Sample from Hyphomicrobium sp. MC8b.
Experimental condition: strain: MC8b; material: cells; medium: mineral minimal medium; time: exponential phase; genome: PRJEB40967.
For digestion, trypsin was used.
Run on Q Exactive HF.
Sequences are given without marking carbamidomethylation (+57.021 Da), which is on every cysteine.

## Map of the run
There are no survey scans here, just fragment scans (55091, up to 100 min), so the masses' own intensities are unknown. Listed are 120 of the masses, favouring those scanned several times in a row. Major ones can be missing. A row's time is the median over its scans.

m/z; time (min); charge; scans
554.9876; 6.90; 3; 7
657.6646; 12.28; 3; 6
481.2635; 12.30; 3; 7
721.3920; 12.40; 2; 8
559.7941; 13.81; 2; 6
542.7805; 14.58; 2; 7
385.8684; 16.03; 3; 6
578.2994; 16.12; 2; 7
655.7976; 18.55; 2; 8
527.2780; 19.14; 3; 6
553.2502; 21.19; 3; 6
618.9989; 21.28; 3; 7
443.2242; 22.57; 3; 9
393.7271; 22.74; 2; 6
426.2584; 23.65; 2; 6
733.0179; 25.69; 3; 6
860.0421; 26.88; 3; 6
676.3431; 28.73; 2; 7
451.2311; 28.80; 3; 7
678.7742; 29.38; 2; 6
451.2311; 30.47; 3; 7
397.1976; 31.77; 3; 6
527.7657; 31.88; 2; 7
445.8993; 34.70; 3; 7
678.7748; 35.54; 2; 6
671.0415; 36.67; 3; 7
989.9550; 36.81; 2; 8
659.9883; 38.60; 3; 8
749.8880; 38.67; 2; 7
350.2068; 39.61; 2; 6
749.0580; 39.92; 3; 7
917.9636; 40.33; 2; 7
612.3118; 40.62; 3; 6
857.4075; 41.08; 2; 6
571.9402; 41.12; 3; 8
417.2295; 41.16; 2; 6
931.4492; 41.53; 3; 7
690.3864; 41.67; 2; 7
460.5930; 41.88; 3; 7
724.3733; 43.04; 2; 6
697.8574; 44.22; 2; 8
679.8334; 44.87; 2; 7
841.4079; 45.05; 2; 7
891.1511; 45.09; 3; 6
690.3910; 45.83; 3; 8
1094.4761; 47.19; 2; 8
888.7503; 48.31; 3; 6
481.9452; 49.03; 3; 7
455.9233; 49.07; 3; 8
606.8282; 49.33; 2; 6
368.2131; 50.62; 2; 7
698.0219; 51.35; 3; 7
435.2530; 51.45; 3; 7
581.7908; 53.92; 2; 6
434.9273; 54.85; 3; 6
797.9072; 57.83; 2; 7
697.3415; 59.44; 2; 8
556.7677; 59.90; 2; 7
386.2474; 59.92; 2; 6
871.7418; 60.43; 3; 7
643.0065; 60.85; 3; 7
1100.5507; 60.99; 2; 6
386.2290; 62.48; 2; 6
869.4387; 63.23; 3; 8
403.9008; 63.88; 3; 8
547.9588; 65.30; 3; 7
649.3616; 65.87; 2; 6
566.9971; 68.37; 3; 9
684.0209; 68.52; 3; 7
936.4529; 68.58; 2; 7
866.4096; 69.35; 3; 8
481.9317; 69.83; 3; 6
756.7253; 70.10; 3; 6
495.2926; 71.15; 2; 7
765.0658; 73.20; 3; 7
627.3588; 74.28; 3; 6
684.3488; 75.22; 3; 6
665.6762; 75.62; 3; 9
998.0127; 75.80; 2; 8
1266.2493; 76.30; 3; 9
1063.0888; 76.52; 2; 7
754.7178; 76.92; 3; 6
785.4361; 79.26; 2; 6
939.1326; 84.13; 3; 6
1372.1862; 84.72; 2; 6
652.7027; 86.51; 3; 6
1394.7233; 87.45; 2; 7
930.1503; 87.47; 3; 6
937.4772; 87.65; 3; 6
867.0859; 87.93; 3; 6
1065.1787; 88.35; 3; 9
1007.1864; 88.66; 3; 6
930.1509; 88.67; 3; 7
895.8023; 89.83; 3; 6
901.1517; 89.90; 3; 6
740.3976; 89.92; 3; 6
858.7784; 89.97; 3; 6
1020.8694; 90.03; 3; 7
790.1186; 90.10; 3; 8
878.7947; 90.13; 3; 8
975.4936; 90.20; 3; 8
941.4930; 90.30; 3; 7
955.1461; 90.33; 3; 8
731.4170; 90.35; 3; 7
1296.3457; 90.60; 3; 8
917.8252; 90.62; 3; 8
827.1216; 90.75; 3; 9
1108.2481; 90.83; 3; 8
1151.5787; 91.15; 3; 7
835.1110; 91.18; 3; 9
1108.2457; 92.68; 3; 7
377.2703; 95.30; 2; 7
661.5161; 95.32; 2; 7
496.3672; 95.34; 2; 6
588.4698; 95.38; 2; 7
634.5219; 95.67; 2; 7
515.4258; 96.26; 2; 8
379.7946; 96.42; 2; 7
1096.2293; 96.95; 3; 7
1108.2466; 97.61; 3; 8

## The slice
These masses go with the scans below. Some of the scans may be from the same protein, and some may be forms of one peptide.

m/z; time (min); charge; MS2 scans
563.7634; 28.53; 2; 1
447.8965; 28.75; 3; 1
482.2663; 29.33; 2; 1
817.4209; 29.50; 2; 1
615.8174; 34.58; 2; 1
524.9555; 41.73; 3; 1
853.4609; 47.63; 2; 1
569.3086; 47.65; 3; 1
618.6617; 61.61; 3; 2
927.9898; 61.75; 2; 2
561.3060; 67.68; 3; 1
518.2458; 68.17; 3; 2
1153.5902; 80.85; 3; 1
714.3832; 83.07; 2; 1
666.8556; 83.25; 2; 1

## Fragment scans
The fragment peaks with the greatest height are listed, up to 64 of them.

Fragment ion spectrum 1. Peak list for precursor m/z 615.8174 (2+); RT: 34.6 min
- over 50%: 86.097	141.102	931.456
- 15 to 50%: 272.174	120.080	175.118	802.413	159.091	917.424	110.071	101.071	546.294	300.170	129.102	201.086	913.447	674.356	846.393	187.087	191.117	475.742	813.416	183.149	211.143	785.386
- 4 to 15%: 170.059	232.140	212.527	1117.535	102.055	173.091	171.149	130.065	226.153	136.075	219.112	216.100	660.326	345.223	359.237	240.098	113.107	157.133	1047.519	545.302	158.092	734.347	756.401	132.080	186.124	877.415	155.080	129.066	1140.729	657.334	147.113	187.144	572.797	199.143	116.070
Assigned peaks: immonium L/I 86.097 | immonium Q 101.071 | immonium E 102.055 | y1-NH3 158.092 | immonium W 159.091 | y1 175.118 | y2 232.140 | a2 272.174 | b2 300.170 | y3 345.223 | y5 546.294 | y6-NH3 657.334 | y6 674.356 | y7-NH3 785.386 | y7 802.413 | y8-H2O 913.447 | y8 931.456 | y9 1117.535
Rank 1: IWEQQSNLGR (0.99)
Source protein: CDP-diacylglycerol--glycerol-3-phosphate 3-phosphatidyltransferase (SAMN04488557_2159, A0A1I7NGY0, Hyphomicrobium facile)

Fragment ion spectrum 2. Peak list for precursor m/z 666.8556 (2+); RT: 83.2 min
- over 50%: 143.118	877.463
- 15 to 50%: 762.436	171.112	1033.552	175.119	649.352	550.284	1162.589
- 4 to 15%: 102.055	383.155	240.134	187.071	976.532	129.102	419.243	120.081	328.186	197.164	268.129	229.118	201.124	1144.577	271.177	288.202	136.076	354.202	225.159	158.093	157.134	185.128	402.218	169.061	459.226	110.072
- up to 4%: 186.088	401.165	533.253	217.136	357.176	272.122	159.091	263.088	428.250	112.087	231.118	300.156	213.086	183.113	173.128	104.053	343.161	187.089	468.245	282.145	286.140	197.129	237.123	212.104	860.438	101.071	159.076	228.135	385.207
Assigned peaks: immonium E 102.055 | immonium M 104.053 | immonium R-NH3 112.087 | a2 143.118 | y1-NH3 158.093 | internal-EG-CO 159.076 | internal-EG-H2O 169.061 | b2 171.112 | y1 175.119 | internal-EG 187.071 | internal-DI-CO 201.124 | internal-DI 229.118 | internal-VM 231.118 | internal-MM 263.088 | internal-EGV-H2O 268.129 | y2-NH3 271.177 | internal-GVD 272.122 | b3-H2O 282.145 | internal-EGV 286.140 | y2 288.202 | b3 300.156 | internal-VDI 328.186 | b4 357.176 | internal-GVDI 385.207 | internal-EGVD 401.165 | y3-NH3 402.218 | y3 419.243 | internal-DIVM 459.226 | y4-NH3 533.253 | y4 550.284 | y5 649.352 | y6 762.436 | y7-NH3 860.438 | y7 877.463 | y8 976.532 | y9 1033.552 | y10-H2O 1144.577 | y10 1162.589
Rank 1: GIEGVDIVMMLR (0.99)
Source protein: a variant or close relative of Aspartate carbamoyltransferase (pyrB, N0BDX5, Hyphomicrobium denitrificans)

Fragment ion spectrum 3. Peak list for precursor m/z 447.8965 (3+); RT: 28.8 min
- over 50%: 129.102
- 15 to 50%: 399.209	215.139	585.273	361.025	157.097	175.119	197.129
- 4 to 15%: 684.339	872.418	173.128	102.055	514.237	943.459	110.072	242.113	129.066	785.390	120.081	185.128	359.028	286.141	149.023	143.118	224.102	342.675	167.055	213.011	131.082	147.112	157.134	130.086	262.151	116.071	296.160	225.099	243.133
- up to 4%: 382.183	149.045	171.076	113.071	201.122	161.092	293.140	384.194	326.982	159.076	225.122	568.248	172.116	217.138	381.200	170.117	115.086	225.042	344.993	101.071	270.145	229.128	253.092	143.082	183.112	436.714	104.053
Assigned peaks: immonium E 102.055 | immonium H 110.072 | a2 129.102 | internal-AS-CO 131.082 | b2 157.097 | internal-IA-CO 157.134 | internal-AS 159.076 | internal-TV-CO 173.128 | y1 175.119 | internal-TV-H2O 183.112 | internal-IA 185.128 | internal-TV 201.122 | internal-EI-CO 215.139 | internal-HS 225.099 | internal-EI-H2O 225.122 | internal-EI 243.133 | internal-DH 253.092 | y2 262.151 | b3 286.141 | y5++ 293.140 | y6++ 342.675 | y3-H2O 381.200 | y3-NH3 382.183 | y7-H2O++ 384.194 | y3 399.209 | y8++ 436.714 | y4 514.237 | y5-NH3 568.248 | y5 585.273 | y6 684.339 | y7 785.390 | y8 872.418
Rank 1: GVEIASTVADHSR (0.99)
Source protein: Aspartate carbamoyltransferase (pyrB, N0BDX5, Hyphomicrobium denitrificans)

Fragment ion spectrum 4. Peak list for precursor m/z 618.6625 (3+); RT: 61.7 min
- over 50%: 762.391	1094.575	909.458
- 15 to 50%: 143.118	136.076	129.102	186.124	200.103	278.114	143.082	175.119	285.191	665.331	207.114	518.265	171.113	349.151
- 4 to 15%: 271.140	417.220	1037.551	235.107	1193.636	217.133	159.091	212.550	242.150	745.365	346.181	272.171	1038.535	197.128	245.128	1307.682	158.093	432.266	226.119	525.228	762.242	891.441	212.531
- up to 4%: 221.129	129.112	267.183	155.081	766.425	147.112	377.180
Assigned peaks: immonium R 129.112 | immonium Y 136.076 | b2 143.082 | internal-GI-CO 143.118 | y1-NH3 158.093 | internal-GI 171.113 | y1 175.119 | internal-GK 186.124 | b3 200.103 | internal-AY-CO 207.114 | internal-FP-CO 217.133 | internal-AY 235.107 | internal-AGI 242.150 | internal-FP 245.128 | internal-NVG 271.140 | internal-YN 278.114 | internal-VGK 285.191 | y3 346.181 | internal-AYN 349.151 | internal-YNV 377.180 | y4 417.220 | y5 518.265 | y6 665.331 | y7-NH3 745.365 | y7 762.391 | y8-H2O 891.441 | y8 909.458 | y9 1037.551 | y10 1094.575 | y11 1193.636 | y12 1307.682
Rank 1: AAGIAYNVGKFPFTANGR (0.98)
Source protein: Dihydrolipoyl dehydrogenase (SAMN04488557_3216, A0A1I7NS93, Hyphomicrobium facile)

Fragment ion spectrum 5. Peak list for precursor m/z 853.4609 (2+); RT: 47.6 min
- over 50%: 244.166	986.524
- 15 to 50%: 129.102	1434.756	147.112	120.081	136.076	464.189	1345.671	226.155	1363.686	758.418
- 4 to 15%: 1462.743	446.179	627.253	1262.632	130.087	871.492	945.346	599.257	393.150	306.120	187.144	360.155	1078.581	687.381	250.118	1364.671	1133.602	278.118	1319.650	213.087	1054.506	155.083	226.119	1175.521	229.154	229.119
Assigned peaks: immonium F 120.081 | y1-H2O 129.102 | y1-NH3 130.087 | y1 147.112 | y2-H2O 226.155 | internal-LD 229.119 | y2 244.166 | b7 687.381 | b8 758.418 | b9 871.492 | b10 986.524 | b11 1133.602 | b12 1262.632 | b13-H2O 1345.671 | b13 1363.686 | a14 1434.756 | b14 1462.743
Rank 1: RVVSSTGALDFT(+27.99)TVPK (0.85); RVVSSTGALDFTT(+27.99)VPK (0.05)
Same sequence; the site is what is uncertain.
Source protein: Dihydrolipoyl dehydrogenase (SAMN04488557_3216, A0A1I7NS93, Hyphomicrobium facile)

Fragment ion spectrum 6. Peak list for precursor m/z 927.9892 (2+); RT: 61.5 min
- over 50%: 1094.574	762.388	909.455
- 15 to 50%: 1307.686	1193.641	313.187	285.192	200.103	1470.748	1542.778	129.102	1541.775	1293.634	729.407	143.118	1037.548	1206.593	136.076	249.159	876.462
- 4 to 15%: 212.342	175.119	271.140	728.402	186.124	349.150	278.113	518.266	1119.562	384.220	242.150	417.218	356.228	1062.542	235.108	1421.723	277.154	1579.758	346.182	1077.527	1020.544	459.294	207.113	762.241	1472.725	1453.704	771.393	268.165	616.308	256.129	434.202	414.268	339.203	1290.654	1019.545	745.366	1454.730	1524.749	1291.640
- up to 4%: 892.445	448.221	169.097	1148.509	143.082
Assigned peaks: immonium Y 136.076 | b2 143.082 | y1 175.119 | internal-GK 186.124 | b3 200.103 | internal-AY-CO 207.113 | internal-AY 235.108 | internal-AGI 242.150 | internal-NVG 271.140 | internal-YN 278.113 | a4 285.192 | b4 313.187 | y3 346.182 | internal-AYN 349.150 | a5 356.228 | b5 384.220 | y4 417.218 | internal-YNVG 434.202 | internal-AYNV 448.221 | y5 518.266 | y7-NH3 745.366 | y7 762.388 | y14++ 771.393 | y8 909.455 | y9-H2O 1019.545 | y9-H2O 13C 1020.544 | y9 1037.548 | y10 1094.574 | y11 1193.641 | y12-NH3 1290.654 | y12 1307.686 | y13-NH3 1453.704 | y13 1470.748 | y14-NH3 1524.749 | y14 1541.775 | y14 13C 1542.778
Rank 1: AAGIAYNVGKFPFTANGR picked at isotope +1 (0.99)
Source protein: Dihydrolipoyl dehydrogenase (SAMN04488557_3216, A0A1I7NS93, Hyphomicrobium facile)

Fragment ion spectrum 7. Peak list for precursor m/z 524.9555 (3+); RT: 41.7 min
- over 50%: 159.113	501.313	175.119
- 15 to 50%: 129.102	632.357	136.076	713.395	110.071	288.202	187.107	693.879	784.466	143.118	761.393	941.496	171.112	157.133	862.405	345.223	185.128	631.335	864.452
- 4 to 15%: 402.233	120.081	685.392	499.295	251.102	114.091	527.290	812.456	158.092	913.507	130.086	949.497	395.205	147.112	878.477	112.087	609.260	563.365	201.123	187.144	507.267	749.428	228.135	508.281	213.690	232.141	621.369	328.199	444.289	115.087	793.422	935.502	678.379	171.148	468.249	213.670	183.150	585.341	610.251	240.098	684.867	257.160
Assigned peaks: immonium R-NH3 112.087 | internal-VA-CO 143.118 | y1-NH3 158.092 | a2 159.113 | internal-VA 171.112 | y1 175.119 | b2 187.107 | internal-QV 228.135 | y2-NH3 257.160 | y3-NH3 328.199 | y3 345.223 | y4 444.289 | y5 501.313 | internal-IREQ 527.290 | b5 585.341 | y6 632.357 | y12-H2O++ 684.867 | y12++ 693.879 | b6 713.395 | y7 761.393 | a7 784.466 | b7 812.456 | a8 913.507 | b8 941.496
Rank 1: SVIREQVEMGVAVR (0.99)
Source protein: Aspartate carbamoyltransferase (pyrB, N0BDX5, Hyphomicrobium denitrificans)

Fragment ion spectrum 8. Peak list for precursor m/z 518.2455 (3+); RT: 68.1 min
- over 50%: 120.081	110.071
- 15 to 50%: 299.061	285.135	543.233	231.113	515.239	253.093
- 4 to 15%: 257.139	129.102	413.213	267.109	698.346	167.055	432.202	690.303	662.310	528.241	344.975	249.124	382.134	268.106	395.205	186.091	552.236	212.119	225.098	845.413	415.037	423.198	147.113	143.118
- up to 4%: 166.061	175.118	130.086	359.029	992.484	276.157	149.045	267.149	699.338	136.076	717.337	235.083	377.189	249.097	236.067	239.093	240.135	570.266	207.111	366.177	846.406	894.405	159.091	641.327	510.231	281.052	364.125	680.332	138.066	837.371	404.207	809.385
Assigned peaks: immonium H 110.071 | immonium F 120.081 | y1-H2O 129.102 | y1-NH3 130.086 | y1 147.113 | y3++ 207.111 | internal-DH-CO 225.098 | internal-HE-H2O 249.097 | a2 249.124 | internal-DH 253.093 | internal-FH-CO 257.139 | internal-HE 267.109 | y2 276.157 | internal-FH 285.135 | internal-DHE-H2O 364.125 | internal-LDH 366.177 | internal-DHE 382.134 | y3-H2O 395.205 | y3 413.213 | internal-GLDH 423.198 | internal-FFH 432.202 | y4-H2O 510.231 | y4 528.241 | b4-H2O 543.233 | y5 641.327 | y6-H2O 680.332 | b5-H2O 690.303 | y6 698.346 | b6-H2O 837.371 | y7 845.413 | y8 992.484
Rank 1: EFFHFFGLDHEK (0.99)
Source protein: Aspartate carbamoyltransferase (pyrB, N0BDX5, Hyphomicrobium denitrificans)

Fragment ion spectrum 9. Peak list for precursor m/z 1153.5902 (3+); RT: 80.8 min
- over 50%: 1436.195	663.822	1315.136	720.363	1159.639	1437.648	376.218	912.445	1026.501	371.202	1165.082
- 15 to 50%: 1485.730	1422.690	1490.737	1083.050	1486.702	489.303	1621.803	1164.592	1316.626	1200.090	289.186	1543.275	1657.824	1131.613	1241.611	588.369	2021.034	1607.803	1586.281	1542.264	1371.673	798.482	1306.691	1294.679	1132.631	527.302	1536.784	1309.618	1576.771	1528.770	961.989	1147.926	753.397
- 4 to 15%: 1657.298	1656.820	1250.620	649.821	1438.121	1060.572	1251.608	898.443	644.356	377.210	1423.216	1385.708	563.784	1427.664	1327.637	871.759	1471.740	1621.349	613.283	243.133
Assigned peaks: internal-EL 243.133 | y3 289.186 | b3 371.202 | y4 376.218 | y5 489.303 | b4 527.302 | b10++ 563.784 | y6 588.369 | b18++ 961.989 | b19++ 1026.501 | y10 1060.572 | b20++ 1083.050 | y11 1131.613 | parent-NH3+++ 1147.926 | b21++ 1164.592 | b22++ 1200.090 | b23-H2O++ 1241.611 | b23++ 1250.620 | y12 1294.679 | b24++ 1315.136 | b25++ 1371.673 | b26-NH3++ 1427.664 | b26++ 1436.195 | b27++ 1485.730 | b28++ 1542.264 | b29-H2O++ 1576.771 | b31++ 1656.820
Rank 1: VRDRP(+15.99)DGTVNGELPTGEIELYATEIEVLSAAK (0.55); VRDRPDGTVNGELP(+15.99)TGEIELYATEIEVLSAAK (0.10)
Same sequence; the site is what is uncertain.

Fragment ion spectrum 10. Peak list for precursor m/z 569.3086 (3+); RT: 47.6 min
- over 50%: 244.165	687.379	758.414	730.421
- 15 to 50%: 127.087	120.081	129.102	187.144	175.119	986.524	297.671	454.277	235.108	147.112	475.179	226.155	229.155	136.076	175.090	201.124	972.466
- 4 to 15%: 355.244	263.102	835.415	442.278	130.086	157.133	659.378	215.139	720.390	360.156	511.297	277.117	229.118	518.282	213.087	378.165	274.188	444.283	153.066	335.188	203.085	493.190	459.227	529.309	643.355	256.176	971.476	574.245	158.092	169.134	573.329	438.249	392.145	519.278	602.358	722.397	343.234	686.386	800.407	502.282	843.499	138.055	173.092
The same neutral mass as scan 5, in a different charge state and at about the same time. Shared peaks include scan 5's b7, b8, b10, y1 and y2.
Assigned peaks: b2-NH3++ 120.081 | y1-H2O 129.102 | y1-NH3 130.086 | y1 147.112 | internal-TV 201.124 | y2-H2O 226.155 | internal-LD 229.118 | internal-DF-CO 235.108 | y2 244.165 | b2 256.176 | internal-DF 263.102 | internal-FT(+27.99) 277.117 | b7-H2O++ 335.188 | y3 343.234 | b3 355.244 | internal-FT(+27.99)T-H2O 360.156 | internal-FT(+27.99)T 378.165 | internal-DFT(+27.99) 392.145 | b4 442.278 | y4 444.283 | internal-DFT(+27.99)T 493.190 | b5-H2O 511.297 | b5 529.309 | y5 573.329 | a7 659.378 | b7 687.379 | y6 720.390 | a8 730.421 | b8 758.414 | y7 835.415 | b10 986.524
Rank 1: RVVSSTGALDFT(+27.99)TVPK (0.80); RVVSSTGALDFTT(+27.99)VPK (0.05)
Same sequence; the site is what is uncertain.
Source protein: Dihydrolipoyl dehydrogenase (SAMN04488557_3216, A0A1I7NS93, Hyphomicrobium facile)

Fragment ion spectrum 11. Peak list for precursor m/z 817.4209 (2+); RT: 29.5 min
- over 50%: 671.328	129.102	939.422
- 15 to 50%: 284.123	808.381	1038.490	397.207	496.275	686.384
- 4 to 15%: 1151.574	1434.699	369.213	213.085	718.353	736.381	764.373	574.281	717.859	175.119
Assigned peaks: y1 175.119 | internal-PD 213.085 | internal-PDA 284.123 | internal-PDAL 397.207 | internal-PDALV 496.275 | y5 574.281 | y6 671.328 | y13++ 717.859 | y7 808.381 | y8 939.422 | y9 1038.490 | y10 1151.574 | y13 1434.699
Rank 1: AKPDALVMHPGPMNR (0.98)
Source protein: Aspartate carbamoyltransferase (pyrB, N0BDX5, Hyphomicrobium denitrificans)

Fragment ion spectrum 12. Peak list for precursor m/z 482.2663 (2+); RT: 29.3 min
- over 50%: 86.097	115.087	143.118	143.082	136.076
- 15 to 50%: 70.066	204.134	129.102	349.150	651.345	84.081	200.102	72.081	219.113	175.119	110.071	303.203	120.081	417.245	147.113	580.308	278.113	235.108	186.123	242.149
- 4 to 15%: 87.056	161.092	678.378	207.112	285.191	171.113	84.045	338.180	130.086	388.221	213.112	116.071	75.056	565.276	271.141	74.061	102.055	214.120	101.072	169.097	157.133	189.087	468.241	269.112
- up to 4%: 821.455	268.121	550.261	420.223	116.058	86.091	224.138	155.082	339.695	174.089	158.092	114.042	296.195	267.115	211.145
Relative to scan 4, the neutral mass is about 890.45 Da lighter. Recurring here: scan 4's b2 and b3. Shifted by that mass: that scan's y12 to 417.245 (y4 here).
Assigned peaks: immonium V 72.081 | immonium K-NH3 84.081 | immonium L/I 86.097 | immonium N 87.056 | a2 115.087 | y1-H2O 129.102 | y1-NH3 130.086 | immonium Y 136.076 | b2 143.082 | internal-GI-CO 143.118 | y1 147.113 | internal-GI 171.113 | y2-H2O 186.123 | b3 200.102 | y2 204.134 | internal-AY-CO 207.112 | internal-NV 214.120 | internal-AY 235.108 | internal-AGI 242.149 | internal-NVG 271.141 | internal-YN 278.113 | y3-H2O 285.191 | y3 303.203 | internal-AYN 349.150 | y4 417.245 | y5 580.308 | y6 651.345 | y8 821.455
Rank 1: AAGIAYNVGK (0.99)
Source protein: Dihydrolipoyl dehydrogenase (SAMN04488557_3216, A0A1I7NS93, Hyphomicrobium facile)

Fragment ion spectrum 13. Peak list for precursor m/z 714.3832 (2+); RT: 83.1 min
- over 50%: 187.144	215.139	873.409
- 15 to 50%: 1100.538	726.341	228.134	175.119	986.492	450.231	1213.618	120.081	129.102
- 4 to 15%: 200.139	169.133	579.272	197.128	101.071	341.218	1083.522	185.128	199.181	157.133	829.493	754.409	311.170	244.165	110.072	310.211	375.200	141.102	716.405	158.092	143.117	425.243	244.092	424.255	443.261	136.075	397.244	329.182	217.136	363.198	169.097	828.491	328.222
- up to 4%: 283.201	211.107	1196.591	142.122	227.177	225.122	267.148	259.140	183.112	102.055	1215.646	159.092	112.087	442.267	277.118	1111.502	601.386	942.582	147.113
Assigned peaks: immonium E 102.055 | immonium R-NH3 112.087 | immonium F 120.081 | y1-NH3 158.092 | y1 175.119 | a2 187.144 | b2-H2O 197.128 | internal-II-CO 199.181 | internal-IN-CO 200.139 | b2 215.139 | internal-II 227.177 | internal-IN 228.134 | y2-NH3 259.140 | internal-FE 277.118 | b3-H2O 310.211 | b3 328.222 | internal-IIN 341.218 | y3 363.198 | internal-NLF 375.200 | b4-H2O 424.255 | b4-NH3 425.243 | b4 442.267 | y4 450.231 | y5 579.272 | y6 726.341 | y7 873.409 | y8 986.492 | y9 1100.538 | y10-NH3 1196.591 | y10 1213.618
Rank 1: TIINLFFESSTR (0.50); TLINLFFESSTR (0.50)
These differ only by I and L, which have the same mass.
Source protein: Aspartate carbamoyltransferase (pyrB, N0BDX5, Hyphomicrobium denitrificans)

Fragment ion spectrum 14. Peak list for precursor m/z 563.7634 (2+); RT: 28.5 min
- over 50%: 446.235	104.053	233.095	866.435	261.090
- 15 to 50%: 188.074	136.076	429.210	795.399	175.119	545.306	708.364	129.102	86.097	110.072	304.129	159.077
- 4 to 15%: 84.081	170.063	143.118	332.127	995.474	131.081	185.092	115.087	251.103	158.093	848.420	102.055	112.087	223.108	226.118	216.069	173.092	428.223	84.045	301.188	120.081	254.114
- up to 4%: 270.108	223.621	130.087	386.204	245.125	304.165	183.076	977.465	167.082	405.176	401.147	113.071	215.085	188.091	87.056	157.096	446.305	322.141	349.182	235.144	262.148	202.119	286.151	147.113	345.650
Assigned peaks: none made
Rank 1: none found

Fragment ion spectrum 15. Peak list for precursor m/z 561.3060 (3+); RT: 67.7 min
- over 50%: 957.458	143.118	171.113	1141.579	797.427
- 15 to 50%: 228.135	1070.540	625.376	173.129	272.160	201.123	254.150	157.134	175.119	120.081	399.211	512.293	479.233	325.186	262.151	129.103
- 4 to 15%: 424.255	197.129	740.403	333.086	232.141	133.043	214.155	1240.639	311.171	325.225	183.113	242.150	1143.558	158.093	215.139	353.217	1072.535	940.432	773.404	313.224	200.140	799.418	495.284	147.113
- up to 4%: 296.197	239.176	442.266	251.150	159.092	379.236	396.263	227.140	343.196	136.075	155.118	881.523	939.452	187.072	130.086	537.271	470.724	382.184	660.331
Assigned peaks: immonium C(cam) 133.043 | a2 143.118 | y1-NH3 158.093 | b2 171.113 | internal-TV-CO 173.129 | y1 175.119 | internal-TV-H2O 183.113 | internal-LT-H2O 197.129 | a3 200.140 | internal-TV 201.123 | internal-LT 215.139 | b3 228.135 | internal-AGL 242.150 | internal-LH 251.150 | internal-GLT-H2O 254.150 | y2 262.151 | internal-GLT 272.160 | internal-CGD 333.086 | internal-AGLT 343.196 | y3-NH3 382.184 | y3 399.211 | b5-H2O 424.255 | b5 442.266 | y8-NH3++ 470.724 | y8++ 479.233 | y4 512.293 | y5 625.376 | y6 740.403 | y7 797.427 | y8-H2O 939.452 | y8-NH3 940.432 | y8 957.458 | y9 1070.540 | y10 1141.579 | y11 1240.639
Rank 1: VAGLTVAICGDILHSR (0.99)
Source protein: Aspartate carbamoyltransferase (pyrB, N0BDX5, Hyphomicrobium denitrificans)

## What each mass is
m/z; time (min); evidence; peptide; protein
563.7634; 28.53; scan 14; unknown; -
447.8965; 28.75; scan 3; GVEIASTVADHSR; pyrB
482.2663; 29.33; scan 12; AAGIAYNVGK; Dihydrolipoyl dehydrogenase (A0A1I7NS93)
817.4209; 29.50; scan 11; AKPDALVMHPGPMNR; pyrB
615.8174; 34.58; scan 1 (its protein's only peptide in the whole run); IWEQQSNLGR; CDP-diacylglycerol--glycerol-3-phosphate 3-phosphatidyltransferase (A0A1I7NGY0) (rests on one peptide)
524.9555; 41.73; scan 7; SVIREQVEMGVAVR; pyrB
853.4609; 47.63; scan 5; RVVSSTGALDFT(+27.99)TVPK (site uncertain); Dihydrolipoyl dehydrogenase (A0A1I7NS93)
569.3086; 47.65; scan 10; RVVSSTGALDFT(+27.99)TVPK (site uncertain); Dihydrolipoyl dehydrogenase (A0A1I7NS93)
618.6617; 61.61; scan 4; AAGIAYNVGKFPFTANGR; Dihydrolipoyl dehydrogenase (A0A1I7NS93)
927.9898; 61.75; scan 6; AAGIAYNVGKFPFTANGR picked at isotope +1; Dihydrolipoyl dehydrogenase (A0A1I7NS93)
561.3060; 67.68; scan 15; VAGLTVAICGDILHSR; pyrB
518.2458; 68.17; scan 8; EFFHFFGLDHEK; pyrB
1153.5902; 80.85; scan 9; VRDRP(+15.99)DGTVNGELPTGEIELYATEIEVLSAAK (uncertain); -
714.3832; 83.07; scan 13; TIINLFFESSTR (I or L uncertain); pyrB
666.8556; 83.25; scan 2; GIEGVDIVMMLR; a variant or close relative of pyrB

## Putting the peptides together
- Scans 2, 3, 7, 8, 11, 13 and 15: 7 peptides of Aspartate carbamoyltransferase (pyrB, N0BDX5, Hyphomicrobium denitrificans) or of its close relatives.
- Scans 4, 5, 6, 10 and 12: 3 peptides of Dihydrolipoyl dehydrogenase (SAMN04488557_3216, A0A1I7NS93, Hyphomicrobium facile). These scans cover residues 158-173 and 368-385 of its 465 residues.